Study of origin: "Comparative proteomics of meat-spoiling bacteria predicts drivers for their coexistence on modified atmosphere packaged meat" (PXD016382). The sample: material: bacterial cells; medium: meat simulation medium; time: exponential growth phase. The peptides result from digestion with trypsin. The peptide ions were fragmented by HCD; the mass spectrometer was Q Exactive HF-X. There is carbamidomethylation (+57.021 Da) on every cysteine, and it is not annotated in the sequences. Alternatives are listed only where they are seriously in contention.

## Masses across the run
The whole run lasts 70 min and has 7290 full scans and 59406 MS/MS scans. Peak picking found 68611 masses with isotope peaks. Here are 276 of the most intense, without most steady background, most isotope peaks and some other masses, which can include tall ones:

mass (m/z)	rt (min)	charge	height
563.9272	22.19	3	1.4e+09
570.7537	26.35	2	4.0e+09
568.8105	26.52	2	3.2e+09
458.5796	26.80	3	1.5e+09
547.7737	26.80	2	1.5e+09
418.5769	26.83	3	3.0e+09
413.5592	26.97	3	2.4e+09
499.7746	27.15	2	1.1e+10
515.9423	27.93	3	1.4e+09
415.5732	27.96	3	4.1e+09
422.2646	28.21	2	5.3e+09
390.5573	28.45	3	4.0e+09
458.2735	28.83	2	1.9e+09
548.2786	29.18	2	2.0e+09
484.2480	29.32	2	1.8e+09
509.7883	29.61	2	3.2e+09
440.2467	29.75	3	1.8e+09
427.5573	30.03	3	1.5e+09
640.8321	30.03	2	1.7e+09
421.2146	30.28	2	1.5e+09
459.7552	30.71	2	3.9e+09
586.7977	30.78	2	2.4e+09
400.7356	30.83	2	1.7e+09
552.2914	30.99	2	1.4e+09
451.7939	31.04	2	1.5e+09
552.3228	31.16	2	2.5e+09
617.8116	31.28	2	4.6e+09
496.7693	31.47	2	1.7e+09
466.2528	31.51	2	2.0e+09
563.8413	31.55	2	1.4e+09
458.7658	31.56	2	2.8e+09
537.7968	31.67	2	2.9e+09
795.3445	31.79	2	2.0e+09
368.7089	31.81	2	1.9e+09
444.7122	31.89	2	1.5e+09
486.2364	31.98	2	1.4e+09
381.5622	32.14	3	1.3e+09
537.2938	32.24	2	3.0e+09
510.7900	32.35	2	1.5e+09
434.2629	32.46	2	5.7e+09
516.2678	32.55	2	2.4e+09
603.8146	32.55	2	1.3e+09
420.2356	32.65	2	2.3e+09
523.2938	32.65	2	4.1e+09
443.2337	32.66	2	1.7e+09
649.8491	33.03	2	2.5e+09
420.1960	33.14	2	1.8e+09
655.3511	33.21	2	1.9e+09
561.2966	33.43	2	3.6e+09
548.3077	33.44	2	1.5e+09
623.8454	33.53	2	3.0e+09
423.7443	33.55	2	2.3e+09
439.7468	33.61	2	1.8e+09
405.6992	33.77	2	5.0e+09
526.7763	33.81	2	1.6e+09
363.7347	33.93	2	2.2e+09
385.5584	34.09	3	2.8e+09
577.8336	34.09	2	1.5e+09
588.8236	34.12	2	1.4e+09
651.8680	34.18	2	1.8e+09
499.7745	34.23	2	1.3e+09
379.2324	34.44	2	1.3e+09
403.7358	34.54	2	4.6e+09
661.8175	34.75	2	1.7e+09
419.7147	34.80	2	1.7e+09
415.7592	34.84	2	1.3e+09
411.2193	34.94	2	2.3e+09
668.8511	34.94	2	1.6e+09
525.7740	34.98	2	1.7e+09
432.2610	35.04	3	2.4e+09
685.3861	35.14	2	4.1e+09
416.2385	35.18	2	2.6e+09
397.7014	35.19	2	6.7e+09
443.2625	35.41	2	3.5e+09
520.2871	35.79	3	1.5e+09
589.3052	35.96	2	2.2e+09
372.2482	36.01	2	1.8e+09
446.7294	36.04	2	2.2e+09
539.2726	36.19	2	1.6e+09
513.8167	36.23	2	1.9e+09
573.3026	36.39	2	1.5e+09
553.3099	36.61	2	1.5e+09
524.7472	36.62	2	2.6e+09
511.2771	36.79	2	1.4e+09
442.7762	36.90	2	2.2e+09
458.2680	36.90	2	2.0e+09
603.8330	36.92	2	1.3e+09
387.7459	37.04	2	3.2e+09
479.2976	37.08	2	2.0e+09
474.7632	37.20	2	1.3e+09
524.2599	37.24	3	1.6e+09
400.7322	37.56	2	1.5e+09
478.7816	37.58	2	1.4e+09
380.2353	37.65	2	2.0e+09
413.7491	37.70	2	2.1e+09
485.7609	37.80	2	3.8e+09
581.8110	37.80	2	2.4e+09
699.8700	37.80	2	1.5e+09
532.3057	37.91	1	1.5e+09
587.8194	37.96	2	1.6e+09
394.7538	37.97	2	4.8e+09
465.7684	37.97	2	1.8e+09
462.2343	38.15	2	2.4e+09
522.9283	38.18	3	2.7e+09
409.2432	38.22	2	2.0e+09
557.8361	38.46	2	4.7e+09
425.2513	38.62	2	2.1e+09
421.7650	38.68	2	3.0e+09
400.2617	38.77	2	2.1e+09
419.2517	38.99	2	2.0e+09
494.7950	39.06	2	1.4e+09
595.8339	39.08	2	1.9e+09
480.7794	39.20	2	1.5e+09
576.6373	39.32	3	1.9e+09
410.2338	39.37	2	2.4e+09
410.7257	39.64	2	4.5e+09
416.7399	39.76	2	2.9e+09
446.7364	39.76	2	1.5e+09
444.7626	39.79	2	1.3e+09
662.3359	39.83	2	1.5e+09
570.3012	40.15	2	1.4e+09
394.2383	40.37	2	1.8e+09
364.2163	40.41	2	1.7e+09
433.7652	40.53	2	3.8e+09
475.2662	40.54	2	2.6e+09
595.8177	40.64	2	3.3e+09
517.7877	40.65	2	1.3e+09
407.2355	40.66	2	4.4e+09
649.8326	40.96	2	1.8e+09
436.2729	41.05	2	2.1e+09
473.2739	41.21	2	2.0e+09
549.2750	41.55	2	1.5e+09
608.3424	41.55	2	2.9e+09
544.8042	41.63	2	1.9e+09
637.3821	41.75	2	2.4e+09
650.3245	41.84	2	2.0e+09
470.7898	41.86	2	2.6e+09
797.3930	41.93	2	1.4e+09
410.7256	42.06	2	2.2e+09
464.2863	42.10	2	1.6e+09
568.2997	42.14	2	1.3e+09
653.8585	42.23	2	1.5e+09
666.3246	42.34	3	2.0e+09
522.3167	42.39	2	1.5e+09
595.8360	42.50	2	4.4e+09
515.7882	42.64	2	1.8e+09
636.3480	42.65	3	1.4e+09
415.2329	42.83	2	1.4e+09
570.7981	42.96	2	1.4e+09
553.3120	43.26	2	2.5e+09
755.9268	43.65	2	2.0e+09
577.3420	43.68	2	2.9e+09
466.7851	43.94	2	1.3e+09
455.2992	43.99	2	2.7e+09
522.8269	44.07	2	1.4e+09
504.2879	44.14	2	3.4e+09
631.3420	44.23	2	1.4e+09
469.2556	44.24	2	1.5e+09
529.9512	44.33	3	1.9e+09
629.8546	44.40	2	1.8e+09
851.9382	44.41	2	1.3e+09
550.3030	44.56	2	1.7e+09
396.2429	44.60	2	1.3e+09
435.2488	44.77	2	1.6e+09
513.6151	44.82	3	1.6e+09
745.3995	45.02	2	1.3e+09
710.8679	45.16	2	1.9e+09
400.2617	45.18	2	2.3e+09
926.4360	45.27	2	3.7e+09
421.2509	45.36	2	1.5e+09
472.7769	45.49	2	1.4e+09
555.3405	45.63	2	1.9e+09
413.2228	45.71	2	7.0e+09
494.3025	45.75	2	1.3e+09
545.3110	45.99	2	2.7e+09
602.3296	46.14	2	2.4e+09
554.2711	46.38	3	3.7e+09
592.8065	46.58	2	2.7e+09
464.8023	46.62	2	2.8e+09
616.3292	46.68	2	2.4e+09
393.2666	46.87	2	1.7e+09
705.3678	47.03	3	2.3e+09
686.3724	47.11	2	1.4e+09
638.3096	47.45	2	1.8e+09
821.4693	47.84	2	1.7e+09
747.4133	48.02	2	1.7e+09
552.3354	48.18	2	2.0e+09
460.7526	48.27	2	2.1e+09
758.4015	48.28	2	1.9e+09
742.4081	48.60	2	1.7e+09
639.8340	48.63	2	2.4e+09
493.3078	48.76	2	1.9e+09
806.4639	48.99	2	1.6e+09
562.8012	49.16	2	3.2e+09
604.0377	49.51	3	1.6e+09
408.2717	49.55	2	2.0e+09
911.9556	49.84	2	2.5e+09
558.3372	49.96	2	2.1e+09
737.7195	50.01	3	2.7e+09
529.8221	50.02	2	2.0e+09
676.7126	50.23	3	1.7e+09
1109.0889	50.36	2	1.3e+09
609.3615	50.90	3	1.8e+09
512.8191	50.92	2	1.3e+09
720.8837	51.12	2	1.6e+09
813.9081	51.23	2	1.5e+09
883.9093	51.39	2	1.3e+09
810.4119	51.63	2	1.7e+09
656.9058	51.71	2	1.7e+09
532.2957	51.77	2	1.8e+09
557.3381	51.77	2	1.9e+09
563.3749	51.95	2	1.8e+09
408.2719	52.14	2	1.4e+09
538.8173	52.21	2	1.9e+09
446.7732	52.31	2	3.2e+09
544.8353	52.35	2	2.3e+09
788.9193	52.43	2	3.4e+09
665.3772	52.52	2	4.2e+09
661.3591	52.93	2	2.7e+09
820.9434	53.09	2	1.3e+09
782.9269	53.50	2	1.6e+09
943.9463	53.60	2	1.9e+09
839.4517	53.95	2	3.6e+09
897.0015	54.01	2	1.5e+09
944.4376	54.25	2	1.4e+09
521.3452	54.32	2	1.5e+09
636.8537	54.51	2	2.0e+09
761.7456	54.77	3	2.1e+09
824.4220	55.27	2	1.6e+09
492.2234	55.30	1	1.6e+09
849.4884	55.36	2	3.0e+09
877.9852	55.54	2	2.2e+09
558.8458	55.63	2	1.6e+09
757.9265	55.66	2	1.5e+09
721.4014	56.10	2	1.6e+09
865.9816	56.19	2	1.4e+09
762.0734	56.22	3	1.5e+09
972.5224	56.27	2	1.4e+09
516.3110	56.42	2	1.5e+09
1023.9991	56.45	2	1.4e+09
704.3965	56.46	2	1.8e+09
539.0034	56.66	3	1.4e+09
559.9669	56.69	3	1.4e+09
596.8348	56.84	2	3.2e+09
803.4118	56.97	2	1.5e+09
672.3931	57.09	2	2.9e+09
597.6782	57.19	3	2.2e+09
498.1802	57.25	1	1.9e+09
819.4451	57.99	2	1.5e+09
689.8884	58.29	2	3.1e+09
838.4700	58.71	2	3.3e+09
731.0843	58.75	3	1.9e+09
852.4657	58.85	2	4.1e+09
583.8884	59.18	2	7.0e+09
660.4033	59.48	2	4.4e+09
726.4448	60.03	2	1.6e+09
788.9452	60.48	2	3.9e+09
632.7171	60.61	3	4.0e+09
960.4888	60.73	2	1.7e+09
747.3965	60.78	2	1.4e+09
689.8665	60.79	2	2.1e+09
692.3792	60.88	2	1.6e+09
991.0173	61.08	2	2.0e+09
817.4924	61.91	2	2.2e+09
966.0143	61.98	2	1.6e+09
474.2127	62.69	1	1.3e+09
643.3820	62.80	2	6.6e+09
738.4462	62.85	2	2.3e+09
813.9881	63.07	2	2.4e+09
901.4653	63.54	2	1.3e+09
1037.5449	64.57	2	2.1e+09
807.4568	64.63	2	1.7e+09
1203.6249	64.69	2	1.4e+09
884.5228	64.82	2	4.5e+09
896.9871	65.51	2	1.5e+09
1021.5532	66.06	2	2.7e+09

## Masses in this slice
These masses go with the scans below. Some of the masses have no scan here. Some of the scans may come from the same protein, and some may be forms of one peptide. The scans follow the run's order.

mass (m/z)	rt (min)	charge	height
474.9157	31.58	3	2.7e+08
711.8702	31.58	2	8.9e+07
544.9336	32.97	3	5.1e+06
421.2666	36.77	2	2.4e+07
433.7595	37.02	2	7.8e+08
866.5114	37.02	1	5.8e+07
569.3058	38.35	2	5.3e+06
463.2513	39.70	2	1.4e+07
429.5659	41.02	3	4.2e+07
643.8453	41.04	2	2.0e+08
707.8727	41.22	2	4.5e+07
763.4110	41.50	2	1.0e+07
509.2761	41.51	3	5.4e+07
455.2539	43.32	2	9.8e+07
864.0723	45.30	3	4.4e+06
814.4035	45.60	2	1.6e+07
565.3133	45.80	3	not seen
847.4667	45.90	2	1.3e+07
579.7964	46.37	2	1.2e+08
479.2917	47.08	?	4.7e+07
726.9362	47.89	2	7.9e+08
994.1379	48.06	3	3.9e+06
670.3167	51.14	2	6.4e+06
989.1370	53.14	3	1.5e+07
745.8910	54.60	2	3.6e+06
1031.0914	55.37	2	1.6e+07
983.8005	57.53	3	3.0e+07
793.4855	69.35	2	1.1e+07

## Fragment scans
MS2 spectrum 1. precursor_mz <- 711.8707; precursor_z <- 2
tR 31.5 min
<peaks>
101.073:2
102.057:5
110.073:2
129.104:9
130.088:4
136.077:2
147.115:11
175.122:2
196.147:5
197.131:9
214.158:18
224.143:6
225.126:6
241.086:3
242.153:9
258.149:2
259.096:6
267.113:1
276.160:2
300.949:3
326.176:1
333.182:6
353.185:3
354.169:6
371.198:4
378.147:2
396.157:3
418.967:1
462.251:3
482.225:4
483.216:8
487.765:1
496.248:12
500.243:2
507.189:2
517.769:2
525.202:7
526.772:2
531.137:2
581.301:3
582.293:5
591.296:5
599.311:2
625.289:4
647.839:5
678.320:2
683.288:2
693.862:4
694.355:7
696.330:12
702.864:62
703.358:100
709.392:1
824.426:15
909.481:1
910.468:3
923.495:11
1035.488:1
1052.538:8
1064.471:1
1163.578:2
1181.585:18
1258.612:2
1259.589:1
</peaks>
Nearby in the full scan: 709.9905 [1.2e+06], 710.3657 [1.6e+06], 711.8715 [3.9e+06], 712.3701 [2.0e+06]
Peptide call: QLEEVKAEYGEK [0.99]
Peaks accounted for: a1 101.07, Imm-E 102.06, y1-H2O 129.10, y1-NH3 130.09, Imm-Y 136.08, y1 147.12, a2 214.16, b2-H2O 224.14, b2-NH3 225.13, internal EE-H2O 241.09, b2 242.15, y2-H2O 258.15, internal EE 259.10, y2 276.16, y3 333.18, b3-H2O 353.19, b3-NH3 354.17, b3 371.20, y8^2 462.25, b4-NH3 483.22, y4 496.25, b4 500.24, y9-H2O^2 517.77, y9^2 526.77, b5-H2O 581.30, y10-H2O^2 582.29, y10^2 591.30, b5 599.31, y5 625.29, y11^2 647.84, y6-H2O 678.32, y6 696.33, p-H2O^2 702.86, p-NH3^2 703.36, b6-H2O 709.39, y7 824.43, b8-H2O 909.48, b8-NH3 910.47, y8 923.50, y9 1052.54, y10-H2O 1163.58, y10 1181.59, b11-H2O 1258.61, b11-NH3 1259.59

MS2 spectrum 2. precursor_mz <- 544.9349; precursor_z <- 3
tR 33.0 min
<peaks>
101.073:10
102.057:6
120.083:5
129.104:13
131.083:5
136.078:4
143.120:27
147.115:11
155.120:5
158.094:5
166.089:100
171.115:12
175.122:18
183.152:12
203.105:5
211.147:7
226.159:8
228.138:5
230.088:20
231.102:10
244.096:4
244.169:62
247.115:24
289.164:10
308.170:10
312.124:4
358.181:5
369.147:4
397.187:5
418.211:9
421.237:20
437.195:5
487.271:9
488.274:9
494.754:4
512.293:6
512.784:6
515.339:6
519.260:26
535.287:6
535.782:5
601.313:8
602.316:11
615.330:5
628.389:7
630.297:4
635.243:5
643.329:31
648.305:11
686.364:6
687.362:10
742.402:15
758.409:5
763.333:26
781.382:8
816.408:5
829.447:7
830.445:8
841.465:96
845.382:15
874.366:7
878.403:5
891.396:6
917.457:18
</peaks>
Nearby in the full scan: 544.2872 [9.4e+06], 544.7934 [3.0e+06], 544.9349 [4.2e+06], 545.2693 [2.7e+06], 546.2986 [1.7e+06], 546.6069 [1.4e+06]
Peptide call: SATHFVVQDETENR [0.99]
Peaks accounted for: Imm-Q 101.07, Imm-E 102.06, Imm-F 120.08, a2 131.08, y1-NH3 158.09, y1 175.12, y2 289.16, b4 397.19, y3 418.21, y7-H2O^2 437.20, y4 519.26, a6 615.33, y5-H2O 630.30, b6 643.33, y5 648.31, b7 742.40, y6 763.33, y7-NH3 874.37, y7 891.40

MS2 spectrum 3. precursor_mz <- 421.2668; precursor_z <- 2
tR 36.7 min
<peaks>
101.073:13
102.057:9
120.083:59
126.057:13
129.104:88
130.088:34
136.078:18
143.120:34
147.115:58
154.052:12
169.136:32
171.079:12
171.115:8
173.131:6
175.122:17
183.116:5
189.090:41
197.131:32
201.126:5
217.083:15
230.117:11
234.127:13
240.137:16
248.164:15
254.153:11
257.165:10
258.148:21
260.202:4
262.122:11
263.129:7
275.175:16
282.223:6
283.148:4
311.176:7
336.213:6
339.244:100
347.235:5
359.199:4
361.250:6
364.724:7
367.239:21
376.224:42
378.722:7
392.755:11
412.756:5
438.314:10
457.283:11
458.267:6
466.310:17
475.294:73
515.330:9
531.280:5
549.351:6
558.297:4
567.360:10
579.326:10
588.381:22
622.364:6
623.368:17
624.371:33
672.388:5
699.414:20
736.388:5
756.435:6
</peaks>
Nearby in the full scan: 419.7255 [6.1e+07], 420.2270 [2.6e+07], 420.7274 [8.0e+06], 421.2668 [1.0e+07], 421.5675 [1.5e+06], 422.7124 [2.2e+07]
Peptide call: GLT[-18.0106]IVTQK [0.90]
Peaks accounted for: Imm-Q 101.07, y1-H2O 129.10, y1-NH3 130.09, a2 143.12, y1 147.12, b2 171.12, b3 254.15, y2-H2O 257.17, y2-NH3 258.15, y2 275.18, y6^2 336.21, a4 339.24, y3-NH3 359.20, b4 367.24, y3 376.22, y7^2 392.76, p-NH3^2 412.76, a5 438.31, y4-H2O 457.28, y4-NH3 458.27, b5 466.31, y4 475.29, b6-H2O 549.35, b6 567.36, y5 588.38

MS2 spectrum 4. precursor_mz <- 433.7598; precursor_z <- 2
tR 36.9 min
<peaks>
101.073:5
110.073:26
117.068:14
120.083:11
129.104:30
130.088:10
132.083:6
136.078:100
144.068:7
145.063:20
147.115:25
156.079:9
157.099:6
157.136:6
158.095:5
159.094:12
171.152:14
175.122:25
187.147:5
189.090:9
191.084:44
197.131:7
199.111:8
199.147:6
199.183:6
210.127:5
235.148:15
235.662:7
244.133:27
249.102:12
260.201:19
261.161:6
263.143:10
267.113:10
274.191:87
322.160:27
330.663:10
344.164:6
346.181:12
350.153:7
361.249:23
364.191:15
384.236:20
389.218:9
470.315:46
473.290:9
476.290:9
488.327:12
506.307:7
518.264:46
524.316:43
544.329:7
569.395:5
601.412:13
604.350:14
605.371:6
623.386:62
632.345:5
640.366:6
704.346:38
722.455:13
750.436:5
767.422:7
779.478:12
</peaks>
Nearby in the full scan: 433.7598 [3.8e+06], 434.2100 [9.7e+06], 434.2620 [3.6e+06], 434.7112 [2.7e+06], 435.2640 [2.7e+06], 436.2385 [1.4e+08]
Peptide call: SGVVYTIK [0.99]
Peaks accounted for: a2 117.07, y1-H2O 129.10, y1-NH3 130.09, Imm-Y 136.08, b2 145.06, y1 147.12, b3 244.13, y2 260.20, internal VYT-H2O 346.18, y3 361.25, internal VYT 364.19, y4-H2O 506.31, y4 524.32, y5-H2O 605.37, y5 623.39, y6 722.46, y7 779.48

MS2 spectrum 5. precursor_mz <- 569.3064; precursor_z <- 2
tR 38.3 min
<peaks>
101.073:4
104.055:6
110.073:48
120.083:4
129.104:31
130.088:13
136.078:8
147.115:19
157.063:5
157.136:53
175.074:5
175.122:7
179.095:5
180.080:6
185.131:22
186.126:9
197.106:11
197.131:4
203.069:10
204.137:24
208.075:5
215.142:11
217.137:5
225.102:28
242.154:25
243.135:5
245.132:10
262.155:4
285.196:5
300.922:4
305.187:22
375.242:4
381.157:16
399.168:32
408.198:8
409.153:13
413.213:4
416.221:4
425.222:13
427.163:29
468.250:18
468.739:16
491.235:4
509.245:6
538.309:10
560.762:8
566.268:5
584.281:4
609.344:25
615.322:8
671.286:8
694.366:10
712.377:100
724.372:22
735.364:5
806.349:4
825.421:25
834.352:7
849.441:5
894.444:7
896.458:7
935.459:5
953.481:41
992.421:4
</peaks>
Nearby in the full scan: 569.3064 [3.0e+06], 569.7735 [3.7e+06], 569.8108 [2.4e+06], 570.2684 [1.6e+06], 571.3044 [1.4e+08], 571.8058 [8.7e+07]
Peptide call: ALGATN[+0.9840]AYLSR [0.99]
Peaks accounted for: Imm-Y 136.08, a2 157.14, y1 175.12, b2 185.13, b3 242.15, y2 262.16, y3 375.24, y7^2 413.21, y4 538.31, y5 609.34, y6 724.37, y7 825.42, y8 896.46, y9 953.48

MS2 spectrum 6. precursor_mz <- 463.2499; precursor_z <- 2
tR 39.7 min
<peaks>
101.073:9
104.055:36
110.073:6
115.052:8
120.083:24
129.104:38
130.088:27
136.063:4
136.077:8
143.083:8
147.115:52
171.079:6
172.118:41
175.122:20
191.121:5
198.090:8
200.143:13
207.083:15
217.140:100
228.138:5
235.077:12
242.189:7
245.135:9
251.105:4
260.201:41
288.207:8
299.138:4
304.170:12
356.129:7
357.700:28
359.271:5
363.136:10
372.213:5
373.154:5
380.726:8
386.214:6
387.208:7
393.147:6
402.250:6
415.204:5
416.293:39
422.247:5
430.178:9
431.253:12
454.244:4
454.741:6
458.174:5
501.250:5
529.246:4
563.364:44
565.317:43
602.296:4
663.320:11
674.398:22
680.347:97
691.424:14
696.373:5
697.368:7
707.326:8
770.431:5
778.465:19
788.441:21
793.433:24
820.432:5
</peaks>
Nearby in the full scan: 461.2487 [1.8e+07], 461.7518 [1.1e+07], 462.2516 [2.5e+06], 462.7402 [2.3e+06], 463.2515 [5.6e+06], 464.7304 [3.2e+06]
Peptide call: M[+15.9949]SQFGVLK [0.99]
Peaks accounted for: Imm-Q 101.07, Imm-M 104.06, Imm-F 120.08, y1-H2O 129.10, y1-NH3 130.09, y1 147.12, b2-CH4SO 171.08, a2 207.08, b2 235.08, y2-H2O 242.19, y2 260.20, b3-CH4SO 299.14, internal FGV 304.17, y3 359.27, b3 363.14, y7-H2O^2 380.73, y4 416.29, p-CH4SO^2 431.25, p-H2O^2 454.24, p-NH3^2 454.74, y5 563.36, y6-NH3 674.40, y6 691.42

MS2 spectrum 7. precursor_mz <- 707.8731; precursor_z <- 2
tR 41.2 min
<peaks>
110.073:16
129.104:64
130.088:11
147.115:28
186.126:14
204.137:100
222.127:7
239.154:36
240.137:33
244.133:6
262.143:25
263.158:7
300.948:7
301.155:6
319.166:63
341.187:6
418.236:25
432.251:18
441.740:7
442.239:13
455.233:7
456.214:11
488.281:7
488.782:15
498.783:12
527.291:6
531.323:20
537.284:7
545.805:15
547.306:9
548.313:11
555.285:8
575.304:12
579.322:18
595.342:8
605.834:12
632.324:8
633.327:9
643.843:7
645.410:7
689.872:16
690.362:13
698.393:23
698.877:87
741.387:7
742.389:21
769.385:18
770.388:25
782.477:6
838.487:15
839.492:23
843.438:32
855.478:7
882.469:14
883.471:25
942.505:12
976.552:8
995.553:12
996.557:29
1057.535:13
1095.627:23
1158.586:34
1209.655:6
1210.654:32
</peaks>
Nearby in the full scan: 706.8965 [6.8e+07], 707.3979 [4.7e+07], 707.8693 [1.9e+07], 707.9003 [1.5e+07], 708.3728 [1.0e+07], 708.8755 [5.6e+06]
Peptide call: QKTDVTYFGIDK [0.98]
Peaks accounted for: y1-H2O 129.10, y1-NH3 130.09, y1 147.12, b2-H2O 239.15, b2-NH3 240.14, y2-H2O 244.13, y2 262.14, b3-NH3 341.19, y4 432.25, b4-H2O 455.23, b4-NH3 456.21, b5-NH3 555.29, y5 579.32, y11^2 643.84, y6 742.39, y7 843.44, y8 942.51, y9 1057.54, y10 1158.59

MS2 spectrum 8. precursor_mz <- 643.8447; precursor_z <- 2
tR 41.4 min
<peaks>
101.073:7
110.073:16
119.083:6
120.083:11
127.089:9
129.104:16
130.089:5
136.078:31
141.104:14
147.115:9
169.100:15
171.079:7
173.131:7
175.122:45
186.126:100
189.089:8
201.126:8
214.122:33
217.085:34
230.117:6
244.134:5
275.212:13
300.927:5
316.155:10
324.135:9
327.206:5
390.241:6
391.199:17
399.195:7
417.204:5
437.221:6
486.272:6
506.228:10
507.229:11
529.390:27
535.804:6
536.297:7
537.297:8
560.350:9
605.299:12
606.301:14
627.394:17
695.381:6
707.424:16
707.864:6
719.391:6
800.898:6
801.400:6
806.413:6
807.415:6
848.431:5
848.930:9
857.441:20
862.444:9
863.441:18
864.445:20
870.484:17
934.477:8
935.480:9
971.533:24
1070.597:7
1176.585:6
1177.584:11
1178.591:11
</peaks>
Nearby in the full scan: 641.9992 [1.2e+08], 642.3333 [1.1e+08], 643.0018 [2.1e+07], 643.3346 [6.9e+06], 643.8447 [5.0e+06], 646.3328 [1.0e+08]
Peptide call: TDVTYFGIDKK [0.99]
Peaks accounted for: Imm-F 120.08, y1-H2O 129.10, y1-NH3 130.09, Imm-Y 136.08, y1 147.12, a2 189.09, b2 217.09, y2 275.21, b3 316.16, y3 390.24, b4-H2O 399.20, b4 417.20, y8^2 486.27, y9^2 535.80, y5 560.35, y6 707.42, y7 870.48, y8 971.53, y9 1070.60

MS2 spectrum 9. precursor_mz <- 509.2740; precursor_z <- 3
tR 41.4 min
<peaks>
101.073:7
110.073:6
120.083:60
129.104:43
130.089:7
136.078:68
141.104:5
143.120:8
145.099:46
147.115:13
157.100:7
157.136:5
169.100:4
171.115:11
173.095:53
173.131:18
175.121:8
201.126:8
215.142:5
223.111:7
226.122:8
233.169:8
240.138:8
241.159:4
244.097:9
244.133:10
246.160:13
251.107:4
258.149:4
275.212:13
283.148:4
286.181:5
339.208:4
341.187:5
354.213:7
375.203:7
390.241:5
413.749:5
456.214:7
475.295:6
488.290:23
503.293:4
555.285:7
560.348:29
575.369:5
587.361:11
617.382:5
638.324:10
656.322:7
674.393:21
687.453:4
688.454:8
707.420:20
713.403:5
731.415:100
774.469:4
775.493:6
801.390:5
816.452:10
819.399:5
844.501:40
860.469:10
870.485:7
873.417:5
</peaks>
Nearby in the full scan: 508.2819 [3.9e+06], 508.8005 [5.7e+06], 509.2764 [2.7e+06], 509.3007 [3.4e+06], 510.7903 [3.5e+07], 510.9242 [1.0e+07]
Against scan 8, the neutral mass is about 239.13 Da heavier. Recurring here: that scan's y1, y2, y3, y5, y6 and y7. Shifted by that mass: that scan's b2 to 456.21 (b4 here), b3 to 555.29 (b5 here).
Peptide call: [-17.0265]-QKTDVTYFGIDKK [0.99]
Peaks accounted for: Imm-Q 101.07, Imm-F 120.08, y1-H2O 129.10, y1-NH3 130.09, Imm-Y 136.08, y1 147.12, b2-NH3 223.11, b2 240.14, y2 275.21, b3 341.19, y6^2 354.21, y3 390.24, b4 456.21, b5 555.29, y5 560.35, b6-H2O 638.32, y6 707.42, b7-H2O 801.39, b7 819.40, y7 870.49
Looks chimeric with: TAIGSVIEAR, 2+, precursor 508.80. Ions: b2 173.10, y1 175.12, y2 246.16, b3 286.18, y3 375.20, y4 488.29, y5 587.36, y6 674.39, y7 731.42, y8 844.50

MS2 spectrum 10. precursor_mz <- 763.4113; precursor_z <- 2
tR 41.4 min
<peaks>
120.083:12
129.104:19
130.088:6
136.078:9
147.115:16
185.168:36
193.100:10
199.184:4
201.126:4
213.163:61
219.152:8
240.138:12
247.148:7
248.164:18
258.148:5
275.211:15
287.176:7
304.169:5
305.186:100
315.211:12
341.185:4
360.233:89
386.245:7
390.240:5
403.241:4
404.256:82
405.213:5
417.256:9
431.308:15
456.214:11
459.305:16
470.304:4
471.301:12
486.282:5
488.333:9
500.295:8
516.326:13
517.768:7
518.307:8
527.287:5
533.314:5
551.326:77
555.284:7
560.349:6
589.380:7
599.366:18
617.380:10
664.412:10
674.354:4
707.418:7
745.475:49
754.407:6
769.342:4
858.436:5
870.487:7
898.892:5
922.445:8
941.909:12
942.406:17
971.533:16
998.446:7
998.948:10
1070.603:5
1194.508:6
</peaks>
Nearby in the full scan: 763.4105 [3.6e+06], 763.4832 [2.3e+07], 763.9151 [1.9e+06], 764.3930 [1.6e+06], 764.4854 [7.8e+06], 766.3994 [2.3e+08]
The same neutral mass as scan 9, in a different charge state and at about the same time. Recurring here: that scan's b4, b5, y1, y2, y3, y5, y6 and y7.
Peptide call: [-17.0265]-QKTDVTYFGIDKK [0.99]
Peaks accounted for: Imm-F 120.08, y1-H2O 129.10, y1-NH3 130.09, Imm-Y 136.08, y1 147.12, b2 240.14, y2 275.21, b3 341.19, y3 390.24, b4 456.21, y9-NH3^2 527.29, b5 555.28, y5 560.35, y6 707.42, p-H2O^2 754.41, y7 870.49, y8 971.53, y9 1070.60

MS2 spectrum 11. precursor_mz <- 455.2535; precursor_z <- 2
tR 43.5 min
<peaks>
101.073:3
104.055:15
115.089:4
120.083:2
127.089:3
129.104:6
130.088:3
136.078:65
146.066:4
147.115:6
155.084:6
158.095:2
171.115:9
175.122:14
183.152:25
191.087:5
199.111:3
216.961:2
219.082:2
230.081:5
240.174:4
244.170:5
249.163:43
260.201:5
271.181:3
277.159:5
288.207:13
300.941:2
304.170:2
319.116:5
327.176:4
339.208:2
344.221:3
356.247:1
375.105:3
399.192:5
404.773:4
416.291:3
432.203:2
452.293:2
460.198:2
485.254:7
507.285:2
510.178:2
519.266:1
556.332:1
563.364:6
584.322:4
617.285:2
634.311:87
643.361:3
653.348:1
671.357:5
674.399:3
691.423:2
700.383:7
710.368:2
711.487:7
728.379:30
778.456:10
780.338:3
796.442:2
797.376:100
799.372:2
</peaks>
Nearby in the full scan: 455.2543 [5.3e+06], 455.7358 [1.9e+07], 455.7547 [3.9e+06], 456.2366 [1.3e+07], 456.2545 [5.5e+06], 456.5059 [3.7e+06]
Against scan 6, the neutral mass is about 15.99 Da lighter. Shared peaks include that scan's y1, y2, y4, y5 and y6. Moved by the same mass: that scan's b2 to 219.08.
Peptide call: MSQFGVLK [0.90]
Peaks accounted for: Imm-Q 101.07, Imm-M 104.06, Imm-F 120.08, y1-H2O 129.10, y1-NH3 130.09, y1 147.12, a2 191.09, b2 219.08, y2 260.20, y4 416.29, y5 563.36, y6-NH3 674.40, y6 691.42, y7 778.46

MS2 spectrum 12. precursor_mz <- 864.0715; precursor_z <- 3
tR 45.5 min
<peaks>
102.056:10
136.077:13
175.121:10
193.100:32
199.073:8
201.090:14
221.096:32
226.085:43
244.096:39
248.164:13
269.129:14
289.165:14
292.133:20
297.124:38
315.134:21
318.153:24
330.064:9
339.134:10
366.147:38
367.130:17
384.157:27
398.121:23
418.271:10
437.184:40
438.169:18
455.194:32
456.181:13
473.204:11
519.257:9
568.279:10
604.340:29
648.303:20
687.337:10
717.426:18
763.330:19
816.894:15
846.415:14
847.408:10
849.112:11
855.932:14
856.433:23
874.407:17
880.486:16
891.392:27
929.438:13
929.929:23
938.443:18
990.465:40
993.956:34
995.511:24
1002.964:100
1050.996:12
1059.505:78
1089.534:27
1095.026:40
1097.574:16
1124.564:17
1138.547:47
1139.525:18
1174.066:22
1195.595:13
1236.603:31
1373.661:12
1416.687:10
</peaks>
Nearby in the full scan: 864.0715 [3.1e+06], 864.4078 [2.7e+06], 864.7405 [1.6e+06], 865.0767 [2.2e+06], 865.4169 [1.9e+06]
Relative to scan 2, the neutral mass is about 957.41 Da heavier. The peaks in common include that scan's y1, y2, y4, y5, y6 and y7.
Peptide call: ENASAIEQDSATHFVVQDETENR [0.99]
Peaks accounted for: a1 102.06, y1 175.12, b2-H2O 226.09, b2 244.10, y2 289.17, b3-H2O 297.12, b3 315.13, b4-H2O 384.16, b5-H2O 455.19, b5-NH3 456.18, b5 473.20, y4 519.26, b6-H2O 568.28, y5 648.30, y11^2 687.34, y6 763.33, y14^2 816.89, y15^2 874.41, y7 891.39, y16-H2O^2 929.44, y16-NH3^2 929.93, y16^2 938.44, y8 990.47, y17-H2O^2 993.96, y17^2 1002.96, y18-NH3^2 1051.00, y18^2 1059.51, y9 1089.53, y19^2 1095.03, y20^2 1138.55, y21^2 1174.07, y10 1236.60, y11 1373.66

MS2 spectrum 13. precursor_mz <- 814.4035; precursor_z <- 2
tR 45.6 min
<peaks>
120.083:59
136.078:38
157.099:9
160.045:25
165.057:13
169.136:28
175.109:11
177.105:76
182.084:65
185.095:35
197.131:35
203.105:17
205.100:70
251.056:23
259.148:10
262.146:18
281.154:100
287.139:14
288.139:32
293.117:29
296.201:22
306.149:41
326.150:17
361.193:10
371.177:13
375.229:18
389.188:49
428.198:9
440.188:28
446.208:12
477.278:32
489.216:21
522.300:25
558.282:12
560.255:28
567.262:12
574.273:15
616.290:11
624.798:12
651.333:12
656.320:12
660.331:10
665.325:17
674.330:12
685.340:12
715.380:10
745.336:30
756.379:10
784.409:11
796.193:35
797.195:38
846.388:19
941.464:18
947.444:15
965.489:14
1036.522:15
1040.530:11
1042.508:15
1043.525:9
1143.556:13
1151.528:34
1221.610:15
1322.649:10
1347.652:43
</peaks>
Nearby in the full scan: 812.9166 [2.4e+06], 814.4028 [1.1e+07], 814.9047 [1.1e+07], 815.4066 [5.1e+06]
Peptide call: GFTTGQAYSHTPVVY [0.99]
Peaks accounted for: Imm-F 120.08, Imm-Y 136.08, internal PV-CO 169.14, internal TT-CO 175.11, a2 177.11, y1 182.08, internal TT-H2O 185.10, internal PV 197.13, internal TT 203.11, b2 205.10, y2 281.15, internal TGQ 287.14, b3-H2O 288.14, internal PVV 296.20, b3 306.15, internal SHT 326.15, b4-H2O 389.19, b5-H2O 446.21, y4 477.28, internal YSHT 489.22, b11-H2O^2 567.26, b6-H2O 574.27, b12^2 624.80, b13-H2O^2 665.33, b13^2 674.33, y7-H2O 784.41, y8 965.49, y9 1036.52, b11 1151.53, y11 1221.61, y12 1322.65, b13 1347.65

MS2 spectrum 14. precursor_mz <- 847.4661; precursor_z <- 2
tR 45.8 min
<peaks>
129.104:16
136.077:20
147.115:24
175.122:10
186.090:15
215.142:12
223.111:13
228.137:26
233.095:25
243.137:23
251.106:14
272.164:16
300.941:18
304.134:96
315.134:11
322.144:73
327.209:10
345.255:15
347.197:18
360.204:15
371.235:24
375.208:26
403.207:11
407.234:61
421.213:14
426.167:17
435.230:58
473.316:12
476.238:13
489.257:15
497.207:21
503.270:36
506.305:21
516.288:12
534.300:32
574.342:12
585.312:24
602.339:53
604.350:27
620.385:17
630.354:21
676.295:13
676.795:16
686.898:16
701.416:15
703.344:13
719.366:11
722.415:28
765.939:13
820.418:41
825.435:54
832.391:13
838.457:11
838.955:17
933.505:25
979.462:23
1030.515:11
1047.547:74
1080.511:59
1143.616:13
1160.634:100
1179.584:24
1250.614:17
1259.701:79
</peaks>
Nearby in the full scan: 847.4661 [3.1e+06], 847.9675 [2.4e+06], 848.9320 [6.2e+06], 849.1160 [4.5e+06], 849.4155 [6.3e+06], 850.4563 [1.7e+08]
Peptide call: YSAIVLNITDKEAEK [0.99]
Peaks accounted for: y1-H2O 129.10, Imm-Y 136.08, y1 147.12, internal IT 215.14, a2 223.11, internal LN 228.14, b2-H2O 233.10, b2 251.11, internal SAI 272.16, b3-H2O 304.13, b3 322.14, internal VLN 327.21, y3 347.20, internal SAIV 371.24, a4 407.23, b4 435.23, y4 476.24, a5 506.31, b5-H2O 516.29, b5 534.30, y11^2 630.35, y12^2 686.90, y6 719.37, y13^2 722.42, y14^2 765.94, y7 820.42, p-H2O^2 838.46, p-NH3^2 838.96, y8 933.51, y9-NH3 1030.52, y9 1047.55, y10-NH3 1143.62, y10 1160.63, y11 1259.70

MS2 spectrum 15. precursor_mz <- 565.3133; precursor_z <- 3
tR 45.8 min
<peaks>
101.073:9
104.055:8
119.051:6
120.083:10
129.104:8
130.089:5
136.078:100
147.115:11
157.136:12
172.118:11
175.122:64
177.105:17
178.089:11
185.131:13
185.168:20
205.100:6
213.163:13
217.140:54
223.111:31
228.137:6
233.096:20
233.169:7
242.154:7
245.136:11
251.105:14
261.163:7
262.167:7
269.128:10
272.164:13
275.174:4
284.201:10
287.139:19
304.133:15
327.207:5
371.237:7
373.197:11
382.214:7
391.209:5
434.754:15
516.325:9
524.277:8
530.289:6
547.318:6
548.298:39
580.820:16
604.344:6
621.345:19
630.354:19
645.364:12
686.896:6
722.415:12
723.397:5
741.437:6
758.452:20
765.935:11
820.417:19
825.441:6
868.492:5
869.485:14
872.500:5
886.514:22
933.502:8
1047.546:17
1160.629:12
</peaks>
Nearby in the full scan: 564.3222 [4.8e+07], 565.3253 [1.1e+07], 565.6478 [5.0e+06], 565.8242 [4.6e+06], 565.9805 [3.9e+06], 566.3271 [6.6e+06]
The same neutral mass as scan 14, in a different charge state and at about the same time. The peaks in common include that scan's y7, y8, y9, y10, y11^2, y12^2, y13^2 and y14^2.
Peptide call: YSAIVLNITDKEAEK [0.99]
Peaks accounted for: y1-H2O 129.10, y1-NH3 130.09, Imm-Y 136.08, y1 147.12, a2 223.11, b2-H2O 233.10, b2 251.11, internal SAI 272.16, internal AIV 284.20, b3-H2O 304.13, internal VLN 327.21, internal SAIV 371.24, y9^2 524.28, y10^2 580.82, y5 604.34, y11-H2O^2 621.35, y11^2 630.35, y12^2 686.90, y13^2 722.42, y14^2 765.94, y7 820.42, y8 933.50, y9 1047.55, y10 1160.63
Looks chimeric with: MIQLELQQK, 2+, precursor 565.82. Ions: b2 245.14, y2 275.17, b3 373.20, y4 516.33, y5 645.36, y6 758.45, y7 886.51

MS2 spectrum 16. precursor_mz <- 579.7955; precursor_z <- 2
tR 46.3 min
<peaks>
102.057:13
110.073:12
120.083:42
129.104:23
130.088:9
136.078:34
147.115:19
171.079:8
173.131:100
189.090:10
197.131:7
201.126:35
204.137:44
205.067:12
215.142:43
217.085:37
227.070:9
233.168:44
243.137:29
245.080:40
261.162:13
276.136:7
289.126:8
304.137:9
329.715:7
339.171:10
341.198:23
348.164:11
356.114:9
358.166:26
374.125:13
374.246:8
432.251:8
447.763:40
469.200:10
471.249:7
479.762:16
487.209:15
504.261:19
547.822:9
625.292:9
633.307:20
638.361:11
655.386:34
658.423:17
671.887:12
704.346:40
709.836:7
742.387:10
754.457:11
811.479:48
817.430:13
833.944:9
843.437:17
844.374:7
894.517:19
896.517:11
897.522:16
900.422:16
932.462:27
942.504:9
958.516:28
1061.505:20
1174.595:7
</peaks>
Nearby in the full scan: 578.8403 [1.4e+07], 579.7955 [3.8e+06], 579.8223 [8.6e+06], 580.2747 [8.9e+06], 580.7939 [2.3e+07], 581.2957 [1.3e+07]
Compared with scan 8, the neutral mass is about 128.10 Da lighter. The peaks in common include scan 8's b2 and y1. Shifted by that mass: scan 8's y5 to 432.25 (y4 here), y7 to 742.39 (y6 here), y8 to 843.44 (y7 here), y9 to 942.50 (y8 here).
Peptide call: TDVTYFGIDK [0.99]
Peaks accounted for: Imm-F 120.08, y1-H2O 129.10, y1-NH3 130.09, Imm-Y 136.08, y1 147.12, a2 189.09, b2 217.09, y4 432.25, y6 742.39, y7 843.44, y8 942.50

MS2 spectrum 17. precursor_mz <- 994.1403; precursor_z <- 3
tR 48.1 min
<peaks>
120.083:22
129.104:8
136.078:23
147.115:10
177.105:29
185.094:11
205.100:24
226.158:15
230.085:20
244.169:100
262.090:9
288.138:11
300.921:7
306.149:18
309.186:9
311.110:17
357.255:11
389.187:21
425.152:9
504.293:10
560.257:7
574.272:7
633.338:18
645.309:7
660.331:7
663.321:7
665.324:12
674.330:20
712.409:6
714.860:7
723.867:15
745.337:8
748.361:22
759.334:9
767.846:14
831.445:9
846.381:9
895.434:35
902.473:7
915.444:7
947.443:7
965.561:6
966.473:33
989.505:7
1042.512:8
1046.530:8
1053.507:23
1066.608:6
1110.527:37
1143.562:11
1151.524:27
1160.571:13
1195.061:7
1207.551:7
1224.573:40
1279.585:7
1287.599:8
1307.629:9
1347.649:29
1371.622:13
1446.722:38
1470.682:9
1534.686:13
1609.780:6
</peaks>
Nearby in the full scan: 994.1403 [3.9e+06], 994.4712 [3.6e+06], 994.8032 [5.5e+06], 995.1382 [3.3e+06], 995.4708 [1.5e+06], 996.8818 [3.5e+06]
Compared with scan 13, the neutral mass is about 1352.61 Da heavier. Shared peaks include that scan's b2, b3, b11, b13 and b13^2. Moved by the same mass: that scan's y1 to 1534.69 (y13 here).
Peptide call: GFTTGQAYSHTPVVYM[+15.9949]NGSAFDEM[+15.9949]IPK [0.99]
Peaks accounted for: Imm-F 120.08, y1-H2O 129.10, Imm-Y 136.08, y1 147.12, a2 177.11, b2 205.10, y2-H2O 226.16, y2 244.17, internal M[+15.9949]N 262.09, b3-H2O 288.14, b3 306.15, internal YM[+15.9949] 311.11, y3 357.26, b4-H2O 389.19, internal YM[+15.9949]N 425.15, y4 504.29, b6-H2O 574.27, y5 633.34, b7-H2O 645.31, b7 663.32, b13-H2O^2 665.32, b13^2 674.33, b14-H2O^2 714.86, b14^2 723.87, y6 748.36, y13-NH3^2 759.33, y13^2 767.85, y7 895.43, y8-CH4SO 902.47, y16^2 915.44, y8 966.47, y9-CH4SO 989.51, y10-CH4SO 1046.53, y9 1053.51, y10 1110.53, b11 1151.52, y11-CH4SO 1160.57, y21^2 1195.06, y11-NH3 1207.55, y11 1224.57, y23^2 1287.60, b13 1347.65, y12 1371.62, b14 1446.72, y13-CH4SO 1470.68, y13 1534.69, b15 1609.78

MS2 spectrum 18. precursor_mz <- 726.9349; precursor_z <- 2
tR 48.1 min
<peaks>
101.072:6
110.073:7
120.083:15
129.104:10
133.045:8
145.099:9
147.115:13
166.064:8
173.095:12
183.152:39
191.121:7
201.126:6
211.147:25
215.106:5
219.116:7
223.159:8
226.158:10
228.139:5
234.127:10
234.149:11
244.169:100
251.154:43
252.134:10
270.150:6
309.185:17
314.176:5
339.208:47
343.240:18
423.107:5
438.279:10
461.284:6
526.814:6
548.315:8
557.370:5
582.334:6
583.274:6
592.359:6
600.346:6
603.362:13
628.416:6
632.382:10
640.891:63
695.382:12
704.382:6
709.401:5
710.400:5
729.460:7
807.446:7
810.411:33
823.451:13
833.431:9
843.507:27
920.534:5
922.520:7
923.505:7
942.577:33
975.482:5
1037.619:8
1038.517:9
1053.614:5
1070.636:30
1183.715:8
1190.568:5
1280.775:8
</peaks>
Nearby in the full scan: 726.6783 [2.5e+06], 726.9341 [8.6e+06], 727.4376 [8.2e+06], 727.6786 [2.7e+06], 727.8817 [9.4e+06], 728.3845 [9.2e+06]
Peptide call: ATPLQVNTATIVPK [0.99]
Peaks accounted for: Imm-Q 101.07, y1-H2O 129.10, a2 145.10, y1 147.12, b2 173.10, internal PL-CO 183.15, internal PL 211.15, y2-H2O 226.16, internal QV 228.14, y2 244.17, b3-H2O 252.13, b3 270.15, internal PLQ 339.21, y3 343.24, internal PLQV 438.28, y10-H2O^2 526.81, y5 557.37, y11^2 592.36, y6 628.42, y12-NH3^2 632.38, y12^2 640.89, y7 729.46, b8-H2O 807.45, y8 843.51, y9 942.58, y10-NH3 1053.61, y10 1070.64, y11 1183.72, y12 1280.78

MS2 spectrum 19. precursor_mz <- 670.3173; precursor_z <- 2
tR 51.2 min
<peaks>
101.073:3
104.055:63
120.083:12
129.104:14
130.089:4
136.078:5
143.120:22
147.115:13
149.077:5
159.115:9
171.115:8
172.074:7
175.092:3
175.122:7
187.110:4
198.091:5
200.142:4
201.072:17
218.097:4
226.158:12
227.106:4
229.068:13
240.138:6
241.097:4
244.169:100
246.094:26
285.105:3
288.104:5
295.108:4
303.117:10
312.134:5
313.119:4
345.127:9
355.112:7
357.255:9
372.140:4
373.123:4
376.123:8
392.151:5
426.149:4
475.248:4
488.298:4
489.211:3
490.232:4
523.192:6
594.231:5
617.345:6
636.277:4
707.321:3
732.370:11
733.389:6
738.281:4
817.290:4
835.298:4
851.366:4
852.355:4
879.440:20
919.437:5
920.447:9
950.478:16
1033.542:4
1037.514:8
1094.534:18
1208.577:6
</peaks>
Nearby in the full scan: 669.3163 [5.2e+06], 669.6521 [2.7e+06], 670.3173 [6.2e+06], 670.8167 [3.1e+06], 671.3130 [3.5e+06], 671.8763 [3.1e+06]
Against scan 17, this peptide measures about 1640.78 Da lighter. The peaks in common include scan 17's y1, y2 and y3.
Peptide call: MNGSAFDEMIPK [0.99]
Peaks accounted for: Imm-M 104.06, Imm-F 120.08, y1-H2O 129.10, y1-NH3 130.09, y1 147.12, internal NG 172.07, a2 218.10, y2-H2O 226.16, b2-NH3 229.07, y2 244.17, b2 246.09, b3-H2O 285.11, b3 303.12, y3 357.26, b4-H2O 372.14, b4-NH3 373.12, internal DEM 376.12, internal FDE 392.15, y4 488.30, internal DEMI 489.21, internal FDEM 523.19, y5 617.35, y6 732.37, b8-NH3 835.30, y7 879.44, y8 950.48, y9 1037.51, y10 1094.53, y11 1208.58

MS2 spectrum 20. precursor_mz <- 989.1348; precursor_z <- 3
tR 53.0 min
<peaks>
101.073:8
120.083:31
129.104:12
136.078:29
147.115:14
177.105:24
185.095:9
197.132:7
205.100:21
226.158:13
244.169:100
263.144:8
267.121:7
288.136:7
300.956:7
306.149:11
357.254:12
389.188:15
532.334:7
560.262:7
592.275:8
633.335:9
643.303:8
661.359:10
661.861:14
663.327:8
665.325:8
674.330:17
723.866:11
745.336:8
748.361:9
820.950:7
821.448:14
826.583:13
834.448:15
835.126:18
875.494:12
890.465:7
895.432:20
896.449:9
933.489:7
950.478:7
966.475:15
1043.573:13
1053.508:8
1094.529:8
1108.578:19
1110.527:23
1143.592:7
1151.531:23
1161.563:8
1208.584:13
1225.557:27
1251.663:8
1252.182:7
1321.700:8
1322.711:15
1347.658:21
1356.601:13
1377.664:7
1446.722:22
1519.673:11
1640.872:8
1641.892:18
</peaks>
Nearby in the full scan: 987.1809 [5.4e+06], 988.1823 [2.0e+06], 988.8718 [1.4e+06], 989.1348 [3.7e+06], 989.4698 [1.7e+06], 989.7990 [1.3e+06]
Compared with scan 17, the neutral mass is about 15.02 Da lighter. Shared peaks include that scan's y2, y3, y5, y6, y7, y8, y9 and y10. Moved by the same mass: scan 17's y12 to 1356.60, y13 to 1519.67.
Peptide call: GFTTGQAYSHTPVVYMN[+0.9840]GSAFDEM[+15.9949]IPK [0.99]
Peaks accounted for: Imm-Q 101.07, Imm-F 120.08, y1-H2O 129.10, Imm-Y 136.08, y1 147.12, a2 177.11, internal PV 197.13, b2 205.10, y2-H2O 226.16, y2 244.17, internal VY 263.14, b3-H2O 288.14, b3 306.15, y3 357.25, b4-H2O 389.19, b6 592.28, y5 633.34, b13-H2O^2 665.33, b13^2 674.33, b14^2 723.87, y6 748.36, y7 895.43, y8 966.48, y9 1053.51, y10 1110.53, b11 1151.53, y11-CH4SO 1161.56, y11 1225.56, b13 1347.66, y12 1356.60, b14 1446.72, y13 1519.67

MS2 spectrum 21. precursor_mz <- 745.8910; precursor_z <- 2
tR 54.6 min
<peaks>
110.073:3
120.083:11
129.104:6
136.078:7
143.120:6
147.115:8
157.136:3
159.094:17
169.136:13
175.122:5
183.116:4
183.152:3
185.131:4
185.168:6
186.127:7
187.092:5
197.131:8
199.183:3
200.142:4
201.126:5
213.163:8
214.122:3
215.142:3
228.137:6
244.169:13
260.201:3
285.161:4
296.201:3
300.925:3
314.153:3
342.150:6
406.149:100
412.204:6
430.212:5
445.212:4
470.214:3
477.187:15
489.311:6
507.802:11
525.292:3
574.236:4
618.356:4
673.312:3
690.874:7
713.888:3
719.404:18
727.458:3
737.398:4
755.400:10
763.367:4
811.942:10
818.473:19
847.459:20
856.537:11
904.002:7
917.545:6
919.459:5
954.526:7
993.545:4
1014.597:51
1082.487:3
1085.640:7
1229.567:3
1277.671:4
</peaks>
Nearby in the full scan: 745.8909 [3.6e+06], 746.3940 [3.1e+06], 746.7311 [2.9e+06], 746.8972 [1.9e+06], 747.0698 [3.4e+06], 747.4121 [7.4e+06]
Peptide call: [-17.0265]-QFM[+15.9949]APVVTEGTALK [0.99]
Peaks accounted for: Imm-F 120.08, y1-H2O 129.10, y1 147.12, internal AL-CO 157.14, internal PV-CO 169.14, internal VT-H2O 183.12, internal AL 185.13, internal PV 197.13, internal VT 201.13, y2 260.20, internal PVV 296.20, b3-CH4SO 342.15, b3 406.15, b4 477.19, y5 489.31, y10^2 507.80, b5 574.24, y6 618.36, b6 673.31, p-CH4SO^2 713.89, y7 719.40, y8 818.47, y9 917.55, y10 1014.60, y11 1085.64

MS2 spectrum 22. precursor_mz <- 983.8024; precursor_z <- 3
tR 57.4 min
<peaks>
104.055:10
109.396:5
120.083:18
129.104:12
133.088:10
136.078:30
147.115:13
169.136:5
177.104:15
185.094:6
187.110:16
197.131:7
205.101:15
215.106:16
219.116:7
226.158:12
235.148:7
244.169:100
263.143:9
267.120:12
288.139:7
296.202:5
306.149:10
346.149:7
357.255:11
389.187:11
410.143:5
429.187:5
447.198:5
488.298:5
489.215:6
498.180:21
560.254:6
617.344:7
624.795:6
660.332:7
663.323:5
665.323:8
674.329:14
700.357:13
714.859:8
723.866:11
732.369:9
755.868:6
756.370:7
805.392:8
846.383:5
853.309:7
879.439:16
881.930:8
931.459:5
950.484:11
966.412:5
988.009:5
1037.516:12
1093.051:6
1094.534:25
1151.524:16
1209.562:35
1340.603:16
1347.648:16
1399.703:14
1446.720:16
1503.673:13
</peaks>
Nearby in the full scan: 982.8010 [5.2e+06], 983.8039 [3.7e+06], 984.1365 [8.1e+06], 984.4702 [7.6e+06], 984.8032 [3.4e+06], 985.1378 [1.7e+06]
Against scan 20, the neutral mass is about 16.00 Da lighter. The peaks in common include scan 20's b11, b13, b13^2, b14, b14^2, y1, y2 and y3. Moved by the same mass: that scan's y5 to 617.34, y6 to 732.37, y7 to 879.44, y8 to 950.48, y9 to 1037.52.
Peptide call: GFTTGQAYSHTPVVYMN[+0.9840]GSAFDEMIPK [0.99]
Peaks accounted for: Imm-M 104.06, Imm-F 120.08, y1-H2O 129.10, Imm-Y 136.08, y1 147.12, internal PV-CO 169.14, a2 177.10, internal PV 197.13, b2 205.10, internal AF 219.12, y2-H2O 226.16, internal VY-CO 235.15, y2 244.17, internal VY 263.14, b3-H2O 288.14, internal PVV 296.20, b3 306.15, y3 357.26, b4-H2O 389.19, internal YMN[+0.9840] 410.14, y4 488.30, internal YSHT 489.22, y5 617.34, b12^2 624.80, b7 663.32, b13-H2O^2 665.32, b13^2 674.33, b14-H2O^2 714.86, b14^2 723.87, y6 732.37, b15^2 805.39, y7 879.44, y8 950.48, y9 1037.52, y10 1094.53, b11 1151.52, y11 1209.56, y12 1340.60, b13 1347.65, b14 1446.72, y13 1503.67

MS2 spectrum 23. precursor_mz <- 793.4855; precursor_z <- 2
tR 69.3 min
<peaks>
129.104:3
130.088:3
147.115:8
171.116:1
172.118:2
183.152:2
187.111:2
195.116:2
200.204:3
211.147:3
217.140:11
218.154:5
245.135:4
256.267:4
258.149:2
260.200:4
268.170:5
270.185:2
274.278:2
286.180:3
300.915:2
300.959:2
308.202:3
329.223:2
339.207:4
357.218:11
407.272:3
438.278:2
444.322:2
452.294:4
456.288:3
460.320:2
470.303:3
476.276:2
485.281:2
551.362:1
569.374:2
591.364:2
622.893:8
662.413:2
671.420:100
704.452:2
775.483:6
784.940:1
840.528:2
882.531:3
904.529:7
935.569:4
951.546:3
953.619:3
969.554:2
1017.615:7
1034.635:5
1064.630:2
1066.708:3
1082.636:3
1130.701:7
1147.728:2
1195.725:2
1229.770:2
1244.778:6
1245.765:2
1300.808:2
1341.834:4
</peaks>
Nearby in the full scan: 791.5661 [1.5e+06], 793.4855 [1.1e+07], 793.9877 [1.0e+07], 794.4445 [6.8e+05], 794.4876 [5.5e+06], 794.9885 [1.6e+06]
Peptide call: MLPPIVSQFISLIK [0.50]; MIPPIVSQFISLIK [0.50]
Peaks accounted for (best match): y1-H2O 129.10, y1-NH3 130.09, y1 147.12, internal LP-CO 183.15, internal VS 187.11, internal PP 195.12, internal LP 211.15, a2 217.14, b2 245.14, y2 260.20, internal LPP 308.20, internal PPIV 407.27, y4 460.32, y11^2 622.89, y12-H2O^2 662.41, y12^2 671.42, y8 935.57, y9-NH3 1017.62, y9 1034.64, y10-NH3 1130.70, y10 1147.73, y11 1244.78, y12 1341.83

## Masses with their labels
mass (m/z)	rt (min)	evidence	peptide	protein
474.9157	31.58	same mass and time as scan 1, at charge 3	QLEEVKAEYGEK	Putative hemin transport system permease protein HrtB (A0A1D2KZ04)
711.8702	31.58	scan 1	QLEEVKAEYGEK	Putative hemin transport system permease protein HrtB (A0A1D2KZ04)
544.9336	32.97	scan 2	SATHFVVQDETENR	Putative hemin transport system permease protein HrtB (A0A1D2KZ04)
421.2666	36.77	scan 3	GLT[-18.0106]IVTQK	Putative hemin transport system permease protein HrtB (A0A1D2KZ04)
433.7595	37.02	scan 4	SGVVYTIK	Putative hemin transport system permease protein HrtB (A0A1D2KZ04)
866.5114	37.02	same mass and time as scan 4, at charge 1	SGVVYTIK	Putative hemin transport system permease protein HrtB (A0A1D2KZ04)
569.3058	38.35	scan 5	ALGATN[+0.9840]AYLSR	Putative hemin transport system permease protein HrtB (A0A1D2KZ04)
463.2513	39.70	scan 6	M[+15.9949]SQFGVLK	Putative hemin transport system permease protein HrtB (A0A1D2KZ04)
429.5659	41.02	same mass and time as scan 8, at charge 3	TDVTYFGIDKK	Putative hemin transport system permease protein HrtB (A0A1D2KZ04)
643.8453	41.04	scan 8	TDVTYFGIDKK	Putative hemin transport system permease protein HrtB (A0A1D2KZ04)
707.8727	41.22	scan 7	QKTDVTYFGIDK	Putative hemin transport system permease protein HrtB (A0A1D2KZ04)
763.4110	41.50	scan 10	[-17.0265]-QKTDVTYFGIDKK	Putative hemin transport system permease protein HrtB (A0A1D2KZ04)
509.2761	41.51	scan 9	[-17.0265]-QKTDVTYFGIDKK	Putative hemin transport system permease protein HrtB (A0A1D2KZ04)
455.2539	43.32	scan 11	MSQFGVLK	Putative hemin transport system permease protein HrtB (A0A1D2KZ04)
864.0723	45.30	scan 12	ENASAIEQDSATHFVVQDETENR	Putative hemin transport system permease protein HrtB (A0A1D2KZ04)
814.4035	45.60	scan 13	GFTTGQAYSHTPVVY	Putative hemin transport system permease protein HrtB (A0A1D2KZ04)
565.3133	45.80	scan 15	YSAIVLNITDKEAEK	Putative hemin transport system permease protein HrtB (A0A1D2KZ04)
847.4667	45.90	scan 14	YSAIVLNITDKEAEK	Putative hemin transport system permease protein HrtB (A0A1D2KZ04)
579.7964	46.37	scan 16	TDVTYFGIDK	Putative hemin transport system permease protein HrtB (A0A1D2KZ04)
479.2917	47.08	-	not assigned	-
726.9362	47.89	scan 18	ATPLQVNTATIVPK	Putative hemin transport system permease protein HrtB (A0A1D2KZ04)
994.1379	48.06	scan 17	GFTTGQAYSHTPVVYM[+15.9949]NGSAFDEM[+15.9949]IPK	Putative hemin transport system permease protein HrtB (A0A1D2KZ04)
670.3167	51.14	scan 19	MNGSAFDEMIPK	Putative hemin transport system permease protein HrtB (A0A1D2KZ04)
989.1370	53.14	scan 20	GFTTGQAYSHTPVVYMN[+0.9840]GSAFDEM[+15.9949]IPK	Putative hemin transport system permease protein HrtB (A0A1D2KZ04)
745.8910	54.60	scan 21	[-17.0265]-QFM[+15.9949]APVVTEGTALK	Putative hemin transport system permease protein HrtB (A0A1D2KZ04)
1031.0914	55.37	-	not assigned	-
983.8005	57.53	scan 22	GFTTGQAYSHTPVVYMN[+0.9840]GSAFDEMIPK	Putative hemin transport system permease protein HrtB (A0A1D2KZ04)
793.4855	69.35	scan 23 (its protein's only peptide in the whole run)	MLPPIVSQFISLIK (I or L uncertain)	glnP (rests on one peptide)

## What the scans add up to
- Scans 1, 2, 3, 4, 5, 6, 7, 8, 9, 10, 11, 12, 13, 14, 15, 16, 17, 18, 19, 20, 21 and 22: 17 peptides of Putative hemin transport system permease protein HrtB (BTBSAS_10223, A0A1D2KZ04). These scans cover residues 42-64, 74-99, 103-129, 158-192, 200-214, 219-226 and 269-287 of its 363 residues.